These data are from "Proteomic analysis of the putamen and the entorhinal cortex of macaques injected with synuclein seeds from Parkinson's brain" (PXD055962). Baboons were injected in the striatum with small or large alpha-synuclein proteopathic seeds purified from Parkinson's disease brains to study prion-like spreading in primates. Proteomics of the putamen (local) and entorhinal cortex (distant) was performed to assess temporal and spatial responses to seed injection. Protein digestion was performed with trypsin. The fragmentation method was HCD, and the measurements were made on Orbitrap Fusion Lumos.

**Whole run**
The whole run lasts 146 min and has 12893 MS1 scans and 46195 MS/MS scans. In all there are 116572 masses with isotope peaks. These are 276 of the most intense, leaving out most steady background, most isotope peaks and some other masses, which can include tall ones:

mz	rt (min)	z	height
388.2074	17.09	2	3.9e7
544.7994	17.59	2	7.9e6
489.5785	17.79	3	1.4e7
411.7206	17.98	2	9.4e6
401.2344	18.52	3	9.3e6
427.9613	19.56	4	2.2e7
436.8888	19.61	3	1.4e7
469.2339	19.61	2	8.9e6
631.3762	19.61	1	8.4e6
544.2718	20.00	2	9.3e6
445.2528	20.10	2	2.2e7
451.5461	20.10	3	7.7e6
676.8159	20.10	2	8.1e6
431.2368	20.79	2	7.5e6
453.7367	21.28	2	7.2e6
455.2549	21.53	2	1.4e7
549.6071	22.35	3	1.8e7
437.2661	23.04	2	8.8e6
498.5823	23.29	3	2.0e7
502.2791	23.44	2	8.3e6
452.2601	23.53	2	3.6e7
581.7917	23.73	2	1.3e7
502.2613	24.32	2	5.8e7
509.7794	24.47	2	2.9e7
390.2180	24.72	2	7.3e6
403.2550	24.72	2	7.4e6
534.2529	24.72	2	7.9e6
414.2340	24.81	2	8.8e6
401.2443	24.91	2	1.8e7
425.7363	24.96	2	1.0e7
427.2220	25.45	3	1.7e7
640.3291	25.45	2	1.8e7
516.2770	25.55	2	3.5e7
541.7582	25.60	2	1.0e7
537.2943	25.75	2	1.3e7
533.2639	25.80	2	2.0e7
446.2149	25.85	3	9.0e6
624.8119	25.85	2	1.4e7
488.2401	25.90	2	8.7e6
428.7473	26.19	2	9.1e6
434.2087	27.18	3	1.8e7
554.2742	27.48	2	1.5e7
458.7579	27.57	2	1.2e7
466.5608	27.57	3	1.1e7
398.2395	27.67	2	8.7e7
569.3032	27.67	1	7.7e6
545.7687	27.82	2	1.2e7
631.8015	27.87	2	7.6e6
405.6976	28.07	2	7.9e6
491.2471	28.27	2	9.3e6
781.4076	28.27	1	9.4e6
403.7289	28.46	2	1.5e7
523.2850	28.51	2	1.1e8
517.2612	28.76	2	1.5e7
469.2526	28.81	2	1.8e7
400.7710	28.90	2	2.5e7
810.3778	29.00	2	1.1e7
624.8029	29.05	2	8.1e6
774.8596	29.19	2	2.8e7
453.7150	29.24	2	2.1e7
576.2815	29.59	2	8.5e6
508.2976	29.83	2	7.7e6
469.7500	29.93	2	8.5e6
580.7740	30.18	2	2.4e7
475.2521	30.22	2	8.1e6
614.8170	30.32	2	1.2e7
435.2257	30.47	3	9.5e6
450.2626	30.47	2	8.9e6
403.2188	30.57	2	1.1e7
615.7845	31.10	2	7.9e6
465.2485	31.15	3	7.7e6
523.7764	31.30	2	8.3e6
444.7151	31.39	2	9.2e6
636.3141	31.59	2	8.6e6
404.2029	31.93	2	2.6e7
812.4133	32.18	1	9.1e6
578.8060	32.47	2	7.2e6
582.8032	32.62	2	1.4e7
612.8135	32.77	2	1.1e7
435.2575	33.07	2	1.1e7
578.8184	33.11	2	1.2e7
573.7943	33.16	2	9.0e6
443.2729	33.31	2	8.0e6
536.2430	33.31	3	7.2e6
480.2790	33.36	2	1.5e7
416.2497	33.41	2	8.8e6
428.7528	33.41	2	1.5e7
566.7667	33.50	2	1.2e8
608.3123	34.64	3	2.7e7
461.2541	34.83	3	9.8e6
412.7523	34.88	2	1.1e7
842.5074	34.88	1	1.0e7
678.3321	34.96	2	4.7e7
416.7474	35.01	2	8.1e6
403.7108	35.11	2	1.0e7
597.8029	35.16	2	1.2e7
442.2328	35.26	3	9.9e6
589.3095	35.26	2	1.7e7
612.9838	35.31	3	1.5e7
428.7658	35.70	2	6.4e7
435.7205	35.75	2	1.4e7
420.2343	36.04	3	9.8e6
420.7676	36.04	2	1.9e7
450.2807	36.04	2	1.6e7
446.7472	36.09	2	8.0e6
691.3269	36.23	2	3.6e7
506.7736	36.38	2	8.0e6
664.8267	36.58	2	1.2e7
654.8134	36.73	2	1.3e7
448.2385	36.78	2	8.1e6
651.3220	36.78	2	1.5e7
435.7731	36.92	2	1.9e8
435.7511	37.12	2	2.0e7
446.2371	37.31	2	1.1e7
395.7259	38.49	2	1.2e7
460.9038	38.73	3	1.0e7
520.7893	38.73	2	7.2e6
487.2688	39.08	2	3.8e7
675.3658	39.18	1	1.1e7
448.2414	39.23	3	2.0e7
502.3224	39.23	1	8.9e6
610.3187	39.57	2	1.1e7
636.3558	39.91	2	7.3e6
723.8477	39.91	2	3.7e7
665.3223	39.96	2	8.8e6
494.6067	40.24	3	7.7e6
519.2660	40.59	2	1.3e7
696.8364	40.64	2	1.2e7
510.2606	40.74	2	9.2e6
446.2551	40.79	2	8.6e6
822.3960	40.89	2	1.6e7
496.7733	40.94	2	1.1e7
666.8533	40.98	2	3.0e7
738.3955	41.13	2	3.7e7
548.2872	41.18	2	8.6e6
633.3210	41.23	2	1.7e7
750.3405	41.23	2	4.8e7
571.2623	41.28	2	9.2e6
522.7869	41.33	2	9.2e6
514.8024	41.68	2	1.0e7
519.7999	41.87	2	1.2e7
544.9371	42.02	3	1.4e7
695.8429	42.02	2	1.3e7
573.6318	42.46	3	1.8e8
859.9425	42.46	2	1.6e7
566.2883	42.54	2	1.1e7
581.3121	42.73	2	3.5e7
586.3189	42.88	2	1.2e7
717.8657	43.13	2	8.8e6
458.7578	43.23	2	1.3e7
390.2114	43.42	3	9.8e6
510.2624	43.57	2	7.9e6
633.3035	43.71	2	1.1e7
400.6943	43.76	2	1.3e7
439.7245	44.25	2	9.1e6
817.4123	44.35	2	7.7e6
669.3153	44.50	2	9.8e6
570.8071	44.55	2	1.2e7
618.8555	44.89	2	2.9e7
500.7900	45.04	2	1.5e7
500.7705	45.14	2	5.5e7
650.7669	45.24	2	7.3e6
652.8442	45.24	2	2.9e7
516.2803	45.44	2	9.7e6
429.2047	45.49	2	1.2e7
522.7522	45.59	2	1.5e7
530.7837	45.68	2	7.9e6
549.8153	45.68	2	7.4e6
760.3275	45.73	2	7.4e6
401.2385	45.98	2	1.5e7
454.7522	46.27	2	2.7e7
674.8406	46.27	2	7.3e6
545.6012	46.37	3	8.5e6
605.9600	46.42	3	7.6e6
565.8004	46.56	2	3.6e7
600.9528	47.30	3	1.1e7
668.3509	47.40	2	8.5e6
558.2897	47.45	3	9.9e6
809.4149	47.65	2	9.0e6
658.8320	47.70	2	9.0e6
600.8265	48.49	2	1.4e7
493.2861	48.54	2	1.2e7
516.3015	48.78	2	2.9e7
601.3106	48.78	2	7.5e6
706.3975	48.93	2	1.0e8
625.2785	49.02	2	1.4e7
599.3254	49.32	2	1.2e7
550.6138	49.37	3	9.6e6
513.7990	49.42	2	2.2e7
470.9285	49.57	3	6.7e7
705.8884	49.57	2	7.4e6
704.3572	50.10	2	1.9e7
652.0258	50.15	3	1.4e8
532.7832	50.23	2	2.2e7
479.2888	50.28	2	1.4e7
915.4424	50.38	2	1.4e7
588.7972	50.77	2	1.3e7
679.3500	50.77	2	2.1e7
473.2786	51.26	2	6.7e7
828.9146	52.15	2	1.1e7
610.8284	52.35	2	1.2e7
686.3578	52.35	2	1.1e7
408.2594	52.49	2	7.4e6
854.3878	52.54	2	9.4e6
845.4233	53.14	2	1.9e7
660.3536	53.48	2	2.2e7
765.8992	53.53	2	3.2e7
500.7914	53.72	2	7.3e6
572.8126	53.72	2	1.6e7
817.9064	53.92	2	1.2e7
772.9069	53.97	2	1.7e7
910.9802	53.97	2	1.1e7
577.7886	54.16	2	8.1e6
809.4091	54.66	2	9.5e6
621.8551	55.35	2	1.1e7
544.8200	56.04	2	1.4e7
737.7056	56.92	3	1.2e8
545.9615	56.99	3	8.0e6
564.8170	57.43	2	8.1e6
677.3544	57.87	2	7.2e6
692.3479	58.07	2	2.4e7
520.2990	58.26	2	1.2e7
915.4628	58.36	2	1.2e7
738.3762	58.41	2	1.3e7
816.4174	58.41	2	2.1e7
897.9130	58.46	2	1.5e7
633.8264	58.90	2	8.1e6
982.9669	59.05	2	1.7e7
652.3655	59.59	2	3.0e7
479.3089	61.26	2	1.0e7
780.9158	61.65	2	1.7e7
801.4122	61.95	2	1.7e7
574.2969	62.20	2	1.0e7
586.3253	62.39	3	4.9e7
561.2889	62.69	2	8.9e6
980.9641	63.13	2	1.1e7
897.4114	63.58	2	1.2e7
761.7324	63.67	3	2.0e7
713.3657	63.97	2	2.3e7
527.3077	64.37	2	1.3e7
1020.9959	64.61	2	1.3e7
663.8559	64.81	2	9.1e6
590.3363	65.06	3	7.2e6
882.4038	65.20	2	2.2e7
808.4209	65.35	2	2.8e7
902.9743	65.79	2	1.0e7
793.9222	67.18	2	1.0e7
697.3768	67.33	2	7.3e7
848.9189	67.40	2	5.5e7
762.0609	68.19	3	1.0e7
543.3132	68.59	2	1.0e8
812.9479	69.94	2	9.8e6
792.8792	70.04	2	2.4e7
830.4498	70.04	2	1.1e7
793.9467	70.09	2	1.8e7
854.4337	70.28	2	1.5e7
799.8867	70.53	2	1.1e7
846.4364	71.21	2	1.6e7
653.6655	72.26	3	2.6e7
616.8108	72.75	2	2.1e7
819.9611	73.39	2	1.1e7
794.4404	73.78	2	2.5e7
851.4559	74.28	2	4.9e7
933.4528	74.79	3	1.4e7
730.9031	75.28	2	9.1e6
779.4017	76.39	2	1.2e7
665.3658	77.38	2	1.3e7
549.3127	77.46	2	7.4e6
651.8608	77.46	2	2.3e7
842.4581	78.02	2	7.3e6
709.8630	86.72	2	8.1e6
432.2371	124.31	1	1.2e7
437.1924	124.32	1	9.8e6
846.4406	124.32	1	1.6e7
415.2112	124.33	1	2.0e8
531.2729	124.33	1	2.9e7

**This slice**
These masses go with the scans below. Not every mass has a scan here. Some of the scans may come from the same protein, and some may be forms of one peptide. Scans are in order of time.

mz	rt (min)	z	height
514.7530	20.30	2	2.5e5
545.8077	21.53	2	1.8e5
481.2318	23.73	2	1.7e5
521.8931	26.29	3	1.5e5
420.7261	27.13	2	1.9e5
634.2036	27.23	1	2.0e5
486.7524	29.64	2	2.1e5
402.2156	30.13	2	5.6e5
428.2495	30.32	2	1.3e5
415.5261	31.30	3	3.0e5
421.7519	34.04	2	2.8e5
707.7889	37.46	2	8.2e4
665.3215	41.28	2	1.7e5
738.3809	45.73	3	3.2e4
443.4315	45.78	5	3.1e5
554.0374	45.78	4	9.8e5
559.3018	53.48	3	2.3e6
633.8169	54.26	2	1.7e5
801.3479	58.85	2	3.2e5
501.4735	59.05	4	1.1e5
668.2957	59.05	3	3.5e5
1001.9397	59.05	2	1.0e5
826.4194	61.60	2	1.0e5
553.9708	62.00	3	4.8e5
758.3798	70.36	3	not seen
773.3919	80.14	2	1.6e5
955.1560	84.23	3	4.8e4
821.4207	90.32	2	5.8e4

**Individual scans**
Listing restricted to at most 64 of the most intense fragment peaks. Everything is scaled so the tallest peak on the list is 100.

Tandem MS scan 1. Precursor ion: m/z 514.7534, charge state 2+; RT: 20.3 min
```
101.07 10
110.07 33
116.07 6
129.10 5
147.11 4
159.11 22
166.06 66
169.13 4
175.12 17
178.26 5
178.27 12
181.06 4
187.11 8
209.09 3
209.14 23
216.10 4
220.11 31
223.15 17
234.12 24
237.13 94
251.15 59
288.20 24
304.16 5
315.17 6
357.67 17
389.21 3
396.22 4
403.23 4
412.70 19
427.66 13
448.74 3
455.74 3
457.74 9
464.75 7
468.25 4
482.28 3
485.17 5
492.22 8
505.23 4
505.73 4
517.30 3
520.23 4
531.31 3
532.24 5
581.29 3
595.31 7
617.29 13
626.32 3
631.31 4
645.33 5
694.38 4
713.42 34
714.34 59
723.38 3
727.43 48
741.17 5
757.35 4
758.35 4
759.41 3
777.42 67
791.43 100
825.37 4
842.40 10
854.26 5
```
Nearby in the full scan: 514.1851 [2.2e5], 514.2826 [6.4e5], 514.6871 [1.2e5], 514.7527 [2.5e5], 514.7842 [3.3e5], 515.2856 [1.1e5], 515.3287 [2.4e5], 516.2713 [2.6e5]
Fragment assignments:
101.07: imm. Q
159.11: a2
175.12: y1
187.11: b2
304.16: y2
315.17: b3
357.67: y6++
412.70: y7-H2O++
520.23: y4
617.29: y5
714.34: y6
825.37: y7-NH3
842.40: y7
Best candidate: SVQPPSEER
Est. probability: 99%
Lower-ranked matches: none
Source protein: Septin 9 (SEPTIN9, A0A096NT54, Papio anubis)

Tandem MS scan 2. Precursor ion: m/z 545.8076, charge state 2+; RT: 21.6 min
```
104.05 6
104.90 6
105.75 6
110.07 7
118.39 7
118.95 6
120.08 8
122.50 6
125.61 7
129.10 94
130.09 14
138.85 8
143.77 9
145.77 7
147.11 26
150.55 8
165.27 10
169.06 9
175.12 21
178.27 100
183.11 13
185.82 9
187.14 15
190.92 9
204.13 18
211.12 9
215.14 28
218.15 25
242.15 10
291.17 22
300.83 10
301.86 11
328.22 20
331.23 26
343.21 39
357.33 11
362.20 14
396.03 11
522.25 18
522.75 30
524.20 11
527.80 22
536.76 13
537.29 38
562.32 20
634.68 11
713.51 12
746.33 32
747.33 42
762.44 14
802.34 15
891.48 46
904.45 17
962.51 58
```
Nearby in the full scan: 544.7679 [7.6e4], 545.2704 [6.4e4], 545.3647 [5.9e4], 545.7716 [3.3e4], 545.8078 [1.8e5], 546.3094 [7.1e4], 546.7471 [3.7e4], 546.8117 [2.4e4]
Fragment assignments:
129.10: y1-H2O
130.09: y1-NH3
147.11: y1
183.11: b2-NH3
204.13: y2
291.17: y3
362.20: y4
537.29: parent-NH3++
562.32: y6
762.44: y8
891.48: y9
962.51: y10
Best candidate: KAESISLASGK
Est. probability: 99%
Lower-ranked matches: none
Source protein: G protein regulated inducer of neurite outgrowth 1 (GPRIN1, A0A096NAL5, Papio anubis)

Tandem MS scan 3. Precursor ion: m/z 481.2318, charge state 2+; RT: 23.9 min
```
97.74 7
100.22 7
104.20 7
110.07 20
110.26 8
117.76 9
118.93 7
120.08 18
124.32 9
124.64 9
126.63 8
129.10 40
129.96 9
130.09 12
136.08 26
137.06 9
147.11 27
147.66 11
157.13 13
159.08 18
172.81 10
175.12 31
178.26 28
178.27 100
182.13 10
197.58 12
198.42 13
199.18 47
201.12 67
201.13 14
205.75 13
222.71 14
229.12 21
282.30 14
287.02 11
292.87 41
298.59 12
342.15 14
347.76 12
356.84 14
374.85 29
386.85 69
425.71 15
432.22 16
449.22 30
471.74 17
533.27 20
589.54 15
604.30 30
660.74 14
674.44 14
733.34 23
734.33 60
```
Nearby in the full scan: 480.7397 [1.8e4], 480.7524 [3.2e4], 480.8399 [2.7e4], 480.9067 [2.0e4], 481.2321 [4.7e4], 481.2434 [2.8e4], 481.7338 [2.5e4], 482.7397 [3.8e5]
Fragment assignments:
175.12: y1
201.12: a2
229.12: b2
432.22: y4
533.27: y5
604.30: y6
733.34: y7
Best candidate: DLEATGAER
Est. probability: 99%
Lower-ranked matches: none
Source protein: G protein regulated inducer of neurite outgrowth 1 (GPRIN1, A0A096NAL5, Papio anubis)

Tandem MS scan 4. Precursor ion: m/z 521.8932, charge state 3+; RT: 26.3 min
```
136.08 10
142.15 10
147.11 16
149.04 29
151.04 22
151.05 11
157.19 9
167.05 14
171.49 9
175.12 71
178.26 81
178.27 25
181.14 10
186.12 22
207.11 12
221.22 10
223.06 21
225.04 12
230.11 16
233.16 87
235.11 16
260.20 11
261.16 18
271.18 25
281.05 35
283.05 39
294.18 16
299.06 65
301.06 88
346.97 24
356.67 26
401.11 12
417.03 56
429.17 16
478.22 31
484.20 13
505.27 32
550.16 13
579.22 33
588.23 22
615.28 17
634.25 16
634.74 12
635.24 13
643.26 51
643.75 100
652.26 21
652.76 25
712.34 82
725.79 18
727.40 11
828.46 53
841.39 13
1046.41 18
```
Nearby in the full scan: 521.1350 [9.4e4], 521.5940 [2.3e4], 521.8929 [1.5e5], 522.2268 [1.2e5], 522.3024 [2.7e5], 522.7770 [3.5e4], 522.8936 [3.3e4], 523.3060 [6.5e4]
Fragment assignments:
175.12: y1
233.16: a2
261.16: b2
356.67: y6++
478.22: y4
484.20: y11+++
579.22: y9-H2O++
588.23: y9++
615.28: y5
643.26: y10-H2O++
643.75: y10-NH3++
652.26: y10++
652.76: y10++ isotope
712.34: y6
725.79: y11++
1046.41: y8
Best candidate: LFQEC[+71.0371]C[+57.0215]PHSTDR
Est. probability: 90%
Lower-ranked matches: none
Source protein: Heterogeneous nuclear ribonucleoprotein K (HNRNPK, A0A2I3LSM4, Papio anubis)

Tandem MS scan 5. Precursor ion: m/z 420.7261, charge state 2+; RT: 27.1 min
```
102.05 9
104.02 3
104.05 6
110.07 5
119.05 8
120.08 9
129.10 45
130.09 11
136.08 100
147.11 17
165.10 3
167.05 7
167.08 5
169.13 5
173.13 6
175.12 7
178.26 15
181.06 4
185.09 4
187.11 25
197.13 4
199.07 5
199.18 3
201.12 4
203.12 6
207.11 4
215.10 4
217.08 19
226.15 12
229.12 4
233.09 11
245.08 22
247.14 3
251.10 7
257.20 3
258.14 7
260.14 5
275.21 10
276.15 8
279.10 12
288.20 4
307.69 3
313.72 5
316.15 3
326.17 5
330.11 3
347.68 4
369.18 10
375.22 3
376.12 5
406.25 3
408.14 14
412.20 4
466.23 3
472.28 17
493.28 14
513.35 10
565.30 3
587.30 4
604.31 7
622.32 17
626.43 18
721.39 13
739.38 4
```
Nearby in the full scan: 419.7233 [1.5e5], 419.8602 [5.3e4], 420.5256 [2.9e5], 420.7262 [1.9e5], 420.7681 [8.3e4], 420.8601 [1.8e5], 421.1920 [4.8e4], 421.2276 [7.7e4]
Fragment assignments:
102.05: imm. E
129.10: y1-H2O
130.09: y1-NH3
147.11: y1
187.11: a2
215.10: b2
258.14: y2-H2O
276.15: y2
369.18: b4
472.28: y4
565.30: b6
Best candidate: VDPGVPEK
Est. probability: 95%
Lower-ranked matches: none
Source protein: Lysine rich nucleolar protein 1 (KNOP1, A0A8I5R5P3, Papio anubis)
Looks chimeric with: YDEMVESMKK, 3+, precursor 420.53. Ions: y2 275.21, b2 279.10, y3 406.25, b3 408.14, y4 493.28, y5 622.32, y6 721.39

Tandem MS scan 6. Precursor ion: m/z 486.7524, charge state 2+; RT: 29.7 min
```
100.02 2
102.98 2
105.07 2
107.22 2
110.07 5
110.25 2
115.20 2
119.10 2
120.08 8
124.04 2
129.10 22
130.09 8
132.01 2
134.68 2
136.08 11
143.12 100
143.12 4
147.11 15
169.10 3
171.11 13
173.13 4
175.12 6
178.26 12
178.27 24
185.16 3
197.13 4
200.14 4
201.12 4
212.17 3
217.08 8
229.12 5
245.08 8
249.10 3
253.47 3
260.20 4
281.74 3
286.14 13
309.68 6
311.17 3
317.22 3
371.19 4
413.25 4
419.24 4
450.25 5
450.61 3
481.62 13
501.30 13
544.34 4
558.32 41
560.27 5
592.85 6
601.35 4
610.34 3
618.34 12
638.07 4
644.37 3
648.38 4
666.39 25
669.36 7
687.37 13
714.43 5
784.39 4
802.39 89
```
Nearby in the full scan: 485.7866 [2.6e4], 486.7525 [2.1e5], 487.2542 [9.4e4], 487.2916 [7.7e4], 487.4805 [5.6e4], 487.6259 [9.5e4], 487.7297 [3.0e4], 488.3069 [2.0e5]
Fragment assignments:
129.10: y1-H2O
130.09: y1-NH3
143.12: a2
147.11: y1
171.11: b2
201.12: internal-ID-CO
217.08: internal-DE-CO
229.12: internal-ID
245.08: internal-DE
260.20: y2
286.14: b3
317.22: y3
501.30: y5
558.32: y6
669.36: y7-H2O
687.37: y7
784.39: y8-H2O
802.39: y8
Best candidate: GIDEGPSGLK
Est. probability: 99%
Lower-ranked matches: none
Source protein: Glycerol-3-phosphate dehydrogenase [NAD(+)] (GPD1, A0A096N5Z3, Papio anubis)

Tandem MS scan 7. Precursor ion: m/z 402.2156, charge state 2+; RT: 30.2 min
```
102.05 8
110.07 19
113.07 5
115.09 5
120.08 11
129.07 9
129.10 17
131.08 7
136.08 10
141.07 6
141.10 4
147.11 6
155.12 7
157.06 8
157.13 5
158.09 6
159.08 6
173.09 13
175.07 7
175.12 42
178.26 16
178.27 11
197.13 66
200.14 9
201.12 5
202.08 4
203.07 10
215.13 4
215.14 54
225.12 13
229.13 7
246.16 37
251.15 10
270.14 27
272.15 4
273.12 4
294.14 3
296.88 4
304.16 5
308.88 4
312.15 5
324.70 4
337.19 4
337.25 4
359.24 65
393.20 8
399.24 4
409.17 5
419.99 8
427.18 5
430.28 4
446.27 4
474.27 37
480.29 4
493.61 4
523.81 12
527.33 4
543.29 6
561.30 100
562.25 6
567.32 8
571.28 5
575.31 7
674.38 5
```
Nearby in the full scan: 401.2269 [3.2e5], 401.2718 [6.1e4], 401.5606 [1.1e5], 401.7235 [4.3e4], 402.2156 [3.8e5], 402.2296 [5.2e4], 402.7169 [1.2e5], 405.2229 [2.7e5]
Fragment assignments:
102.05: a1
158.09: y1-NH3
175.07: internal-SD-CO
175.12: y1
201.12: internal-LS
203.07: internal-SD
215.14: a2
225.12: b2-H2O
229.13: y2-NH3
246.16: y2
272.15: y5-H2O++
312.15: b3-H2O
359.24: y3
427.18: b4-H2O
474.27: y4
543.29: y5-H2O
561.30: y5
674.38: y6
Best candidate: ELSDLAR
Est. probability: 90%
Lower-ranked matches: EISDIAR [10%]
Source protein: a variant or close relative of E2 ubiquitin-conjugating enzyme (A0A096MTS7, Papio anubis)

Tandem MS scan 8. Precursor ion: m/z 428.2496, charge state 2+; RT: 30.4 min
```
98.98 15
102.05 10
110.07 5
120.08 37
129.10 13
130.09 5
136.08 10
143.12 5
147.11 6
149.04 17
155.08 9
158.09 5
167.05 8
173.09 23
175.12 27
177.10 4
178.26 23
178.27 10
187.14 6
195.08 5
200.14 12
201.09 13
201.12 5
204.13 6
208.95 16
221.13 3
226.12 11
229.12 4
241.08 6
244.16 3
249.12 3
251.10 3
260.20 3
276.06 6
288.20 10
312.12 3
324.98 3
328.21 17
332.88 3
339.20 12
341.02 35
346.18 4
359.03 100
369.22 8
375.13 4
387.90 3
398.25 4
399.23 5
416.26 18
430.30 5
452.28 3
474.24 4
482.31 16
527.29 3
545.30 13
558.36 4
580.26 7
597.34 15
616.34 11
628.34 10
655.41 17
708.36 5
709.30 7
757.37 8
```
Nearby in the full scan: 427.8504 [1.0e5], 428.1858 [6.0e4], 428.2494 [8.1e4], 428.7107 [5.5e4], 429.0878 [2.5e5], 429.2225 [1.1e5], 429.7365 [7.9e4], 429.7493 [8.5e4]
Fragment assignments:
102.05: imm. E
129.10: y1-H2O
130.09: y1-NH3
147.11: y1
173.09: a2
201.09: b2
204.13: y2
328.21: y6++
430.30: y4
558.36: y5
655.41: y6
Best candidate: AEPQILGK
Est. probability: 90%
Lower-ranked matches: none
Source protein: G protein regulated inducer of neurite outgrowth 1 (GPRIN1, A0A096NAL5, Papio anubis)

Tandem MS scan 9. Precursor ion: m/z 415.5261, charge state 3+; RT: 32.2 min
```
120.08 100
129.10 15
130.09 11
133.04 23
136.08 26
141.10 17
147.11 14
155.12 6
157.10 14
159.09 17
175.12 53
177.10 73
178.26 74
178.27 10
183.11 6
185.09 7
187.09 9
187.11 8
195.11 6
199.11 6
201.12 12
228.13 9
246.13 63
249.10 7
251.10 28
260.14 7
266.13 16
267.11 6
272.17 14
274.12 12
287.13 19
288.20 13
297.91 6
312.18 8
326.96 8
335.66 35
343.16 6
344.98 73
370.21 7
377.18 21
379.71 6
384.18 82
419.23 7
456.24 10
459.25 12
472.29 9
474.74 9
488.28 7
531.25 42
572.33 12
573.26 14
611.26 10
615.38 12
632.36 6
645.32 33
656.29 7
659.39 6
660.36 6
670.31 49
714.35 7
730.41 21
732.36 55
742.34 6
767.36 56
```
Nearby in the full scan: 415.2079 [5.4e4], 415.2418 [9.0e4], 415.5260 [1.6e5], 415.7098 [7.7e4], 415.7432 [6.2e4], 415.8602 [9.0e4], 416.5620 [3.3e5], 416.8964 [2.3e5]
Fragment assignments:
120.08: imm. F
133.04: imm. C(cam)
175.12: y1
177.10: a2
187.09: b2-H2O
287.13: y4++
335.66: y5++
384.18: y6++
573.26: y4
670.31: y5
767.36: y6
Best candidate: GFC[+57.0215]LPPHC[+71.0371]SR
Est. probability: 40%
Lower-ranked matches: none
Source protein: Creatine kinase B-type (CKB, A0A096NJY5, Papio anubis), if the peptide is right

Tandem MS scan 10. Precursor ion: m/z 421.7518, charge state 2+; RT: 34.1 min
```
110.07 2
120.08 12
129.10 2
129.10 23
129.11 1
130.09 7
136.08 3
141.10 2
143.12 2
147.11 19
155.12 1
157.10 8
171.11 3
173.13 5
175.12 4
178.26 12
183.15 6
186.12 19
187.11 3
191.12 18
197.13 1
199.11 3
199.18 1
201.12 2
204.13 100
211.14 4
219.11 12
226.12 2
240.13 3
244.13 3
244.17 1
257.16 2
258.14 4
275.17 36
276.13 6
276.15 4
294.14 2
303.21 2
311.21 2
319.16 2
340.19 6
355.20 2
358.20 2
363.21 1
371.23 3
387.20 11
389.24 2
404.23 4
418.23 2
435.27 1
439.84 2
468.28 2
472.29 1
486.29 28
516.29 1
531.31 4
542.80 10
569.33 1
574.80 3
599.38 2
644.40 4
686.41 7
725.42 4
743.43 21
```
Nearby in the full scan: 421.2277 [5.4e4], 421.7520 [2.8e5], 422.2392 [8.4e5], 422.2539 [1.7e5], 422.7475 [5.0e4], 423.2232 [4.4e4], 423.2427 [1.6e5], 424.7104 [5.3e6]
Fragment assignments:
129.10: a2
130.09: y1-NH3
147.11: y1
157.10: b2
226.12: b3-H2O
244.13: b3
258.14: y2-H2O
276.15: y2
340.19: internal-PLE
355.20: internal-GSLP
363.21: y7-H2O++
371.23: y3-H2O
389.24: y3
468.28: y4-H2O
486.29: y4
599.38: y5
686.41: y6
725.42: y7-H2O
743.43: y7
Best candidate: VGSLPLEK
Est. probability: 99%
Lower-ranked matches: none
Source protein: G protein regulated inducer of neurite outgrowth 1 (GPRIN1, A0A096NAL5, Papio anubis)

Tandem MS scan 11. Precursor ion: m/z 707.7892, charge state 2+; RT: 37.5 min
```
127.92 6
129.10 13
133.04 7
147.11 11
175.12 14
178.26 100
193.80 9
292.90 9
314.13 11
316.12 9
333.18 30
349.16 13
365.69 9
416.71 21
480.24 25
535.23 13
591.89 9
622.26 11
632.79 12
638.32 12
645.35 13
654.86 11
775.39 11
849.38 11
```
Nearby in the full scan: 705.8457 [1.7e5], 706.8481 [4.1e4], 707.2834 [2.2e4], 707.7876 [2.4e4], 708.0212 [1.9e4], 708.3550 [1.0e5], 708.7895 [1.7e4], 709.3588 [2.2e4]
Fragment assignments:
133.04: imm. C(cam)
175.12: y1
349.16: y2
535.23: y4
622.26: y5
849.38: y7
Best candidate: EFC[+57.0215]ENLSADC[+71.0371]R
Est. probability: 90%
Lower-ranked matches: none
Source protein: Protein phosphatase 2 scaffold subunit Aalpha (PPP2R1A, A0A0A0MWP4, Papio anubis)

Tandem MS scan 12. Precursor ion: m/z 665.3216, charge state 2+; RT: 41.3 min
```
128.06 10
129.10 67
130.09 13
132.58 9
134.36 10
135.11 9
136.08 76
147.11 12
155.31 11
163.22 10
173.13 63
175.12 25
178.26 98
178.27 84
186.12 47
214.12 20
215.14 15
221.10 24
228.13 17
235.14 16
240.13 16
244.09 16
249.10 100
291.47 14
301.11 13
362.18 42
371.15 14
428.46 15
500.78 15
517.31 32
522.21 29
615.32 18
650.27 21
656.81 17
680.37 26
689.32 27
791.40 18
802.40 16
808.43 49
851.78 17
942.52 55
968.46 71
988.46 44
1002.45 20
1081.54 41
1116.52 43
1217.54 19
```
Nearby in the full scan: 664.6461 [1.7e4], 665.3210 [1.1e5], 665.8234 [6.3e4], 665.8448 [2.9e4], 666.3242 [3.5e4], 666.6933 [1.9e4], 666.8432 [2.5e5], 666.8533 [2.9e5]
Fragment assignments:
136.08: imm. Y
175.12: y1
221.10: a2
249.10: b2
362.18: b3
517.31: y4
522.21: b4
650.27: b5
656.81: parent-NH3++
680.37: y5
791.40: y6-NH3
808.43: y6
968.46: y7
1081.54: y8
Best candidate: [-17.0265]-QHLC[+57.0215]QYTQLR
Est. probability: 99%
Lower-ranked matches: none
Source protein: Growth arrest-specific protein 7 (GAS7, A0A2I3MEC7, Papio anubis)

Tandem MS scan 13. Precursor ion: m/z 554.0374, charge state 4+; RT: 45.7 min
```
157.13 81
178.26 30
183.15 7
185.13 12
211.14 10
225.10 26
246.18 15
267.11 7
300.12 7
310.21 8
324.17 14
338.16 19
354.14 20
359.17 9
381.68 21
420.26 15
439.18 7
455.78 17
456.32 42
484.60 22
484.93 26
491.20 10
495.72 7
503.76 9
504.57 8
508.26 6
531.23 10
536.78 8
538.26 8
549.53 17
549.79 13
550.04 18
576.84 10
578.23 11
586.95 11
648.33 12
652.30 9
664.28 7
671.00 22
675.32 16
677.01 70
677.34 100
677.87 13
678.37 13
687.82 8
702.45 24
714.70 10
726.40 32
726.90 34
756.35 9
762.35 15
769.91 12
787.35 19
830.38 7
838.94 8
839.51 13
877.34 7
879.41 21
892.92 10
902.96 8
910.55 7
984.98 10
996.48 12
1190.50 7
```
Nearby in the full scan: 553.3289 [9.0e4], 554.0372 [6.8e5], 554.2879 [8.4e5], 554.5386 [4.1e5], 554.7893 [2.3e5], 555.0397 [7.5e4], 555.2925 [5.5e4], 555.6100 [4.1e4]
Fragment assignments:
157.13: a2
183.15: internal-PL-CO
185.13: b2
211.14: internal-PL
225.10: internal-SH
246.18: y2
267.11: internal-HE
300.12: internal-PSD
310.21: internal-VPL
338.16: b6++
354.14: internal-SHE
381.68: b7++
420.26: y7++
455.78: y8++
456.32: y4
484.60: y13+++
484.93: y13+++ isotope
491.20: internal-SHEH
504.57: b14+++
531.23: b10++
538.26: b5
549.53: parent-H2O++++
549.79: parent-NH3++++
550.04: parent-NH3++++ isotope
576.84: y10++
652.30: b12++
675.32: b6
677.01: y18+++
677.34: y18+++ isotope
677.87: y12++
678.37: y12++ isotope
687.82: b13++
702.45: y6
714.70: y19+++
726.40: y13++
726.90: y13++ isotope
756.35: b14++
762.35: b7
769.91: y14++
839.51: y7
879.41: b16++
902.96: y16++
910.55: y8
Best candidate: AISHEHSPSDLEAHFVPLVK
Est. probability: 99%
Lower-ranked matches: none
Source protein: Protein phosphatase 2 scaffold subunit Aalpha (PPP2R1A, A0A0A0MWP4, Papio anubis)

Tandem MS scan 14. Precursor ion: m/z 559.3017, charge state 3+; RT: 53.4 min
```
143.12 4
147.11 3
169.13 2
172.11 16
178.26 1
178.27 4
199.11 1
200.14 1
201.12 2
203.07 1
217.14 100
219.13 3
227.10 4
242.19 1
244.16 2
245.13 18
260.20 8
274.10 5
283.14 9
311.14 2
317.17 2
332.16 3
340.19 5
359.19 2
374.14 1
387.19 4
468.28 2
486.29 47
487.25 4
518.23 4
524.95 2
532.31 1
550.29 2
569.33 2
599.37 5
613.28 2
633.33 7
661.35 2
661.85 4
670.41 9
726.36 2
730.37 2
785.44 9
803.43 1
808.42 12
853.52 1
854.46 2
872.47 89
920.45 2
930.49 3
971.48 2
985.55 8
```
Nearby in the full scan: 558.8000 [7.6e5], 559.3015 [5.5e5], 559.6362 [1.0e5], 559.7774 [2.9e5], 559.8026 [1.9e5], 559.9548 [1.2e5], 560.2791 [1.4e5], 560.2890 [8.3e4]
Fragment assignments:
147.11: y1
242.19: b2
260.20: y2
317.17: y5++
468.28: b4
569.33: y5-CH4SO
633.33: y5
803.43: y7
930.49: b8
Best candidate: LKPEYLEGLPEM[+15.9949]LK
Est. probability: 90%
Lower-ranked matches: none
Source protein: a variant or close relative of Glutathione S-transferase (GSTM2, A0A2I3LHQ0, Papio anubis)
Looks chimeric with: MISDAIPELK, 2+, precursor 558.80. Ions: b2 245.13, b3 332.16, y4 486.29, b5 518.23, y5 599.37, y6 670.41, y7 785.44, y8 872.47, y9 985.55

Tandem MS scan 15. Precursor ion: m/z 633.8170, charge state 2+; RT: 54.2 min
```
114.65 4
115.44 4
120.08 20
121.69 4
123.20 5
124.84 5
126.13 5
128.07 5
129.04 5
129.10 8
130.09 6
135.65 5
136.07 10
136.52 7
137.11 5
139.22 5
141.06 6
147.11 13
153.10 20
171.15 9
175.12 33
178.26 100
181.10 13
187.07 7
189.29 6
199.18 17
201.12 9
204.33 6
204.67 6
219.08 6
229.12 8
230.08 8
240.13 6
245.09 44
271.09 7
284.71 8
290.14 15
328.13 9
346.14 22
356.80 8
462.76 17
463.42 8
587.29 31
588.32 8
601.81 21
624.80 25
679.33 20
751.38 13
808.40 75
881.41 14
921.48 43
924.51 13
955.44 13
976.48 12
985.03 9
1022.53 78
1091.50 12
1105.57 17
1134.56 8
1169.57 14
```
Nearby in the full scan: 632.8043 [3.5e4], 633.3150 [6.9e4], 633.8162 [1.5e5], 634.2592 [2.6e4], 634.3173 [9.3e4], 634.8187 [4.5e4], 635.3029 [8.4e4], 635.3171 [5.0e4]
Fragment assignments:
136.07: imm. Y
175.12: y1
181.10: b2-CH4SO
245.09: b2
328.13: b3-H2O
346.14: b3
588.32: y4
601.81: parent-CH4SO++
624.80: parent-H2O++
751.38: y5
808.40: y6
921.48: y7
1022.53: y8
1105.57: y9-CH4SO
1169.57: y9
Best candidate: PM[+15.9949]TLGYWNIR
Est. probability: 99%
Lower-ranked matches: none
Source protein: Glutathione S-transferase (GSTM2, A0A2I3LHQ0, Papio anubis)

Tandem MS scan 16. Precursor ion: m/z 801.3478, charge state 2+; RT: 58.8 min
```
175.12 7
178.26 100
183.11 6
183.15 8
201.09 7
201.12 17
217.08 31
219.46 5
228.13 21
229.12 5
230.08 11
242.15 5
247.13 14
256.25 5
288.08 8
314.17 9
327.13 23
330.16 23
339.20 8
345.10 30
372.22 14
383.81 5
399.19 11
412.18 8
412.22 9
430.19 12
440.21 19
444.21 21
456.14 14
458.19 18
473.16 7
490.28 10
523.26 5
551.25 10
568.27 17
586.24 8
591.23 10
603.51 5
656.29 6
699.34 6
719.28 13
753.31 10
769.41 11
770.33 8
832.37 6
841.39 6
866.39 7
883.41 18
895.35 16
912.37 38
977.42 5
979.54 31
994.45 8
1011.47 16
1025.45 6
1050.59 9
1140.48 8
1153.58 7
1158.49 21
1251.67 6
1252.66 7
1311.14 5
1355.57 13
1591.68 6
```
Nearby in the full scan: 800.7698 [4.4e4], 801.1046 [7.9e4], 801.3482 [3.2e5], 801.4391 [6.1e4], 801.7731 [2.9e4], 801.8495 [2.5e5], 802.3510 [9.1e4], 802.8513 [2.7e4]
Fragment assignments:
217.08: b2
229.12: y2-H2O
230.08: internal-GGD
247.13: y2
288.08: internal-GDD
327.13: internal-NPD
330.16: b3
345.10: internal-GGDD
440.21: internal-DLNP
444.21: b4
568.27: internal-PDNLQ
591.23: y6
656.29: b6
719.28: y7
753.31: b7-NH3
770.33: b7
832.37: y8
866.39: b8-NH3
883.41: b8
994.45: b9-NH3
1011.47: b9
1140.48: y11-H2O
1158.49: y11
1355.57: b13
Best candidate: TDLNPDNLQGGDDLD
Est. probability: 99%
Lower-ranked matches: none
Source protein: Creatine kinase B-type (CKB, A0A096NJY5, Papio anubis)

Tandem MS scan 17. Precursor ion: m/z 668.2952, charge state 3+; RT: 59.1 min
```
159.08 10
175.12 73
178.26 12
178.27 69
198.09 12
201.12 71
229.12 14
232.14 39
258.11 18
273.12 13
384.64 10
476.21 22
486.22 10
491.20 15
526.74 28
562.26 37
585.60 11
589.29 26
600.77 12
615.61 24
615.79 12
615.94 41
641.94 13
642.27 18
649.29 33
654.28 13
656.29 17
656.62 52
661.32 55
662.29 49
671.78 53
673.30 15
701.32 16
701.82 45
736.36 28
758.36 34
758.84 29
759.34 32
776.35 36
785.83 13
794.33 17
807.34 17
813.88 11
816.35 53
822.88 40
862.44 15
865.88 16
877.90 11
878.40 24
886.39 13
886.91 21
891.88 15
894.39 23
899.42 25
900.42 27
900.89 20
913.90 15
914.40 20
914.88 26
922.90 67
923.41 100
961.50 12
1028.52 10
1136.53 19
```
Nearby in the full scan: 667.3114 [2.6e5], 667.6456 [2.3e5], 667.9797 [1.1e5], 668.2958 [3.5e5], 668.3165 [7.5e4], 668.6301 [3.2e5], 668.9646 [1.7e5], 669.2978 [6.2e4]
Fragment assignments:
159.08: b2
175.12: y1
198.09: b3-H2O
273.12: b4
562.26: y5
615.61: y19+++
615.94: y19+++ isotope
649.29: y20+++
661.32: y6
662.29: parent-H2O+++
776.35: y7
807.34: y16-H2O++
816.35: y16++
865.88: y17++
894.39: y18++
913.90: y19-H2O++
914.40: y19-NH3++
922.90: y19++
923.41: y19++ isotope
1136.53: y11
Best candidate: GTGGVDTAAVGGVFDVSNADR with a calcium ion in place of two protons (+37.947 Da); the site is not settled
Est. probability: 90%
Lower-ranked matches: none
Source protein: Creatine kinase B-type (CKB, A0A096NJY5, Papio anubis)

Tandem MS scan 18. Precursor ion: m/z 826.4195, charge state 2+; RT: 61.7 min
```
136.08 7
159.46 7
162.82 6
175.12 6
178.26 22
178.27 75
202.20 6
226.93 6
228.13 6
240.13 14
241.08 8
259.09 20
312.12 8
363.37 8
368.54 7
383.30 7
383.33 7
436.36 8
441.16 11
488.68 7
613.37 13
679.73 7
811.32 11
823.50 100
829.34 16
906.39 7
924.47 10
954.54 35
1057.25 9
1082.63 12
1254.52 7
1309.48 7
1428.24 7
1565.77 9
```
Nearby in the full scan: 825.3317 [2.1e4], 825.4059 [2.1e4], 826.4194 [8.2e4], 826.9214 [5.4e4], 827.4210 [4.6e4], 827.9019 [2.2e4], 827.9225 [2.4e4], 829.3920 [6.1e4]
Fragment assignments:
175.12: y1
241.08: internal-EE-H2O
259.09: internal-EE
312.12: b3
441.16: b4
613.37: y5
811.32: b7-H2O
823.50: y7
829.34: b7
954.54: y8
1082.63: y9
Best candidate: [-17.0265]-QAEEEKMPLPELVR
Est. probability: 99%
Lower-ranked matches: none
Source protein: Ubiquitin carboxyl-terminal hydrolase (USP5, A0A096NXI9, Papio anubis)

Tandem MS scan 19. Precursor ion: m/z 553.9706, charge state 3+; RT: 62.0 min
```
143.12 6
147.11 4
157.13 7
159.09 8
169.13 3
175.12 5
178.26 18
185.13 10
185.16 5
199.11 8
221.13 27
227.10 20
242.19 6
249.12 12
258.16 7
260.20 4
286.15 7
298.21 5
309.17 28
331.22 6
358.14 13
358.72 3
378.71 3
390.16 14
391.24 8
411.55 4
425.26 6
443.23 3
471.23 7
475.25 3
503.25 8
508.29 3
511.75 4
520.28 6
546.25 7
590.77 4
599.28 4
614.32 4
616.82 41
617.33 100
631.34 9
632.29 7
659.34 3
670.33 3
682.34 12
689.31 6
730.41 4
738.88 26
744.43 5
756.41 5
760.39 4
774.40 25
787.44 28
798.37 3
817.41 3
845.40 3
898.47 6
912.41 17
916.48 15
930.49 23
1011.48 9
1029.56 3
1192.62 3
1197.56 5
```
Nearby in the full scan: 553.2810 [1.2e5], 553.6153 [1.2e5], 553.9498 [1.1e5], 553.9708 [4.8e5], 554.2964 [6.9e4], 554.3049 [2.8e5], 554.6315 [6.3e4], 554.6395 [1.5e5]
Compared with scan 14, the neutral mass is about 15.99 Da lighter. Shared peaks include that scan's b2, b8, y1 and y2. Shifted by that mass, divided by the ion's charge: that scan's y5 to 617.33, y5++ to 309.17, y7 to 787.44.
Fragment assignments:
147.11: y1
242.19: b2
260.20: y2
309.17: y5++
358.14: internal-PEM
390.16: internal-PEY
391.24: y3
471.23: internal-LPEM
503.25: y4-NH3
520.28: y4
614.32: b5-NH3
617.33: y5
631.34: b5
632.29: internal-PEYLE
689.31: internal-PEYLEG
730.41: y6
744.43: b6
787.44: y7
898.47: y8-H2O
916.48: y8
930.49: b8
1029.56: y9
1192.62: y10
Best candidate: LKPEYLEGLPEMLK
Est. probability: 99%
Lower-ranked matches: none
Source protein: a variant or close relative of Glutathione S-transferase (GSTM2, A0A2I3LHQ0, Papio anubis)
Looks chimeric with: TFLVWVNEEDHLR, 3+, precursor 553.28. Ions: y1 175.12, b2 249.12, y3 425.26, y6 798.37, y7 912.41, y8 1011.48, y9 1197.56

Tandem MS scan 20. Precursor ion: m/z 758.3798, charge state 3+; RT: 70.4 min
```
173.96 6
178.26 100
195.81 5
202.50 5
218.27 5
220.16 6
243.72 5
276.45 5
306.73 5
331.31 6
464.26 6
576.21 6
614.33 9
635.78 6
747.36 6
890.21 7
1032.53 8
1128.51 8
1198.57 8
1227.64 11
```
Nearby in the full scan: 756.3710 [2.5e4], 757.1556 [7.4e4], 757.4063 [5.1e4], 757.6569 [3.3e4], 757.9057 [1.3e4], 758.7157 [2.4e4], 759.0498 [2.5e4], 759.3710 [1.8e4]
Fragment assignments:
1032.53: y8
1128.51: b12
Best candidate: ADGTGPTKGDVEIPFEEILER
Est. probability: 60%
Lower-ranked matches: none
Source protein: Wolframin (WFS1, A0A8I5NSY6, Papio anubis), if the peptide is right

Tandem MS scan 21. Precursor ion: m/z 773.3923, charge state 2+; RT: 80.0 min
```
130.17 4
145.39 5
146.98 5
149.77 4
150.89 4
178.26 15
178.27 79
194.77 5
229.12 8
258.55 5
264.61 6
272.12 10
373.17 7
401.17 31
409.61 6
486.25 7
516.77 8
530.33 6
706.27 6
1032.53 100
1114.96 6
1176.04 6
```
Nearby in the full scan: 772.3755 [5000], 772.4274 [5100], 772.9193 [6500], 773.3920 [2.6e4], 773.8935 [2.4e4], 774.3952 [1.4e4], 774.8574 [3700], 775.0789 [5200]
Fragment assignments:
229.12: internal-VE
272.12: b3
373.17: a4
401.17: b4
516.77: y8++
530.33: y4
1032.53: y8
Best candidate: GDVEIPFEEILER
Est. probability: 90%
Lower-ranked matches: none
Source protein: Wolframin (WFS1, A0A8I5NSY6, Papio anubis)

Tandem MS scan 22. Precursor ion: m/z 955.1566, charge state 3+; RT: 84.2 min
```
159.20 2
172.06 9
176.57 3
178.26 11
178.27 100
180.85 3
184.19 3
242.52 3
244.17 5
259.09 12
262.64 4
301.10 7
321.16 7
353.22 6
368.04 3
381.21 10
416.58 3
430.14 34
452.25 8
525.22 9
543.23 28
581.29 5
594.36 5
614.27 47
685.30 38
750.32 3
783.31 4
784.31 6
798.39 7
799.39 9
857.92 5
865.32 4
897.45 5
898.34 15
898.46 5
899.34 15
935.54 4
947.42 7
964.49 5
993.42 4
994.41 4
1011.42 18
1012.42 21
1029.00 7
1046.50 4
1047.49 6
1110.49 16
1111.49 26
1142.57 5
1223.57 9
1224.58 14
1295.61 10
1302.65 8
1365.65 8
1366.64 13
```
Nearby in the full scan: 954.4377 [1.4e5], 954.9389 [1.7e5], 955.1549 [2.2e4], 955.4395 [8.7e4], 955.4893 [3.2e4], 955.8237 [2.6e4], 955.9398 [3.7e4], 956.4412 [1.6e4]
Fragment assignments:
244.17: y2
353.22: a4
381.21: b4
452.25: b5
581.29: b6
594.36: y6
857.92: y17++
898.46: b17-H2O++
935.54: y10
964.49: y19++
1029.00: y20++
Best candidate: [-17.0265]-QVAVAELLENVGQVNEHDGGVQPGPVPK
Est. probability: 90%
Lower-ranked matches: none
Source protein: Wolframin (WFS1, A0A8I5NSY6, Papio anubis)

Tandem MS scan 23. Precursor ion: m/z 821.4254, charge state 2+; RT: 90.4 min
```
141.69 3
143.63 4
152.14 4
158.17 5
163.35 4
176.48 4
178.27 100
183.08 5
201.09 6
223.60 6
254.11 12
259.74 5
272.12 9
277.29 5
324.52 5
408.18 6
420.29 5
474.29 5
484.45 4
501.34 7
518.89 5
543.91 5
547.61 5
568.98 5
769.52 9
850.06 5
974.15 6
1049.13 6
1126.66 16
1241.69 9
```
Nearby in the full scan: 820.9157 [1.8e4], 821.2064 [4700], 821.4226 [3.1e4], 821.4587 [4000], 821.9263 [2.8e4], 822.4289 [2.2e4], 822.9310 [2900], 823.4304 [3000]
Fragment assignments:
183.08: b2-H2O
201.09: b2
254.11: b3-H2O
272.12: b3
501.34: y4
1126.66: y9
1241.69: y10
Best candidate: [+42.0106]-GTAEDPTWLQLLQK
Est. probability: 90%
Lower-ranked matches: none
Source protein: G protein regulated inducer of neurite outgrowth 1 (GPRIN1, A0A096NAL5, Papio anubis)

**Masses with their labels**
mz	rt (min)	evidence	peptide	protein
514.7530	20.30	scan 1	SVQPPSEER	SEPTIN9
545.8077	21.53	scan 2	KAESISLASGK	GPRIN1
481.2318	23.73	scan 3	DLEATGAER	GPRIN1
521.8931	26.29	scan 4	LFQEC[+71.0371]C[+57.0215]PHSTDR	HNRNPK
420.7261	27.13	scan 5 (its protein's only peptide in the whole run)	VDPGVPEK	KNOP1 (rests on one peptide)
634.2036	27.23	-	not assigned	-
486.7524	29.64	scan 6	GIDEGPSGLK	GPD1
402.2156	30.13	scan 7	ELSDLAR	a variant or close relative of E2 ubiquitin-conjugating enzyme (A0A096MTS7)
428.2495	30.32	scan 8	AEPQILGK	GPRIN1
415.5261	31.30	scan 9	GFC[+57.0215]LPPHC[+71.0371]SR (only a guess)	CKB, if the peptide is right
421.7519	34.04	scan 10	VGSLPLEK	GPRIN1
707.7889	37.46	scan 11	EFC[+57.0215]ENLSADC[+71.0371]R	PPP2R1A
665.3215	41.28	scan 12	[-17.0265]-QHLC[+57.0215]QYTQLR	GAS7
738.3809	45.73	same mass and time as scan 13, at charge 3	AISHEHSPSDLEAHFVPLVK	PPP2R1A
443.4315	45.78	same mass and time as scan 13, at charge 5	AISHEHSPSDLEAHFVPLVK	PPP2R1A
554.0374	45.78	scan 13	AISHEHSPSDLEAHFVPLVK	PPP2R1A
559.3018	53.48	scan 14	LKPEYLEGLPEM[+15.9949]LK	a variant or close relative of GSTM2
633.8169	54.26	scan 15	PM[+15.9949]TLGYWNIR	GSTM2
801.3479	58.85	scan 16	TDLNPDNLQGGDDLD	CKB
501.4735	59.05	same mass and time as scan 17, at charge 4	GTGGVDTAAVGGVFDVSNADR with a calcium ion in place of two protons (+37.947 Da); the site is not settled	CKB
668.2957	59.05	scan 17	GTGGVDTAAVGGVFDVSNADR + a calcium ion in place of two protons (+37.947 Da) (site open)	CKB
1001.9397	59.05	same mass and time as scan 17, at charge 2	GTGGVDTAAVGGVFDVSNADR + a calcium ion in place of two protons (+37.947 Da) (site open)	CKB
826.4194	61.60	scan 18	[-17.0265]-QAEEEKMPLPELVR	USP5
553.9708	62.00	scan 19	LKPEYLEGLPEMLK	a variant or close relative of GSTM2
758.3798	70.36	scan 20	ADGTGPTKGDVEIPFEEILER (uncertain)	WFS1, if the peptide is right
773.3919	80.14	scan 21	GDVEIPFEEILER	WFS1
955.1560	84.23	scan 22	[-17.0265]-QVAVAELLENVGQVNEHDGGVQPGPVPK	WFS1
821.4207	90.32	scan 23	[+42.0106]-GTAEDPTWLQLLQK	GPRIN1

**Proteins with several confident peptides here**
- Scans 2, 3, 8, 10 and 23: 5 peptides of G protein regulated inducer of neurite outgrowth 1 (GPRIN1, A0A096NAL5, Papio anubis). These scans cover residues 2-15, 185-192, 605-612, 676-686 and 768-776 of its 1013 residues.
- Scans 11 and 13: 2 peptides of Protein phosphatase 2 scaffold subunit Aalpha (PPP2R1A, A0A0A0MWP4, Papio anubis). These scans cover residues 114-133 and 308-318 of its 589 residues.
- Scans 14, 15 and 19: 2 peptides of Glutathione S-transferase (GSTM2, A0A2I3LHQ0, Papio anubis) or of its close relatives.
- Scans 16 and 17: 2 peptides of Creatine kinase B-type (CKB, A0A096NJY5, Papio anubis). These scans cover residues 120-134 and 333-353 of its 393 residues. Scan 9 may belong here too.
- Scans 21 and 22: 2 peptides of Wolframin (WFS1, A0A8I5NSY6, Papio anubis). These scans cover residues 82-94 and 192-219 of its 888 residues. Scan 20 may belong here too.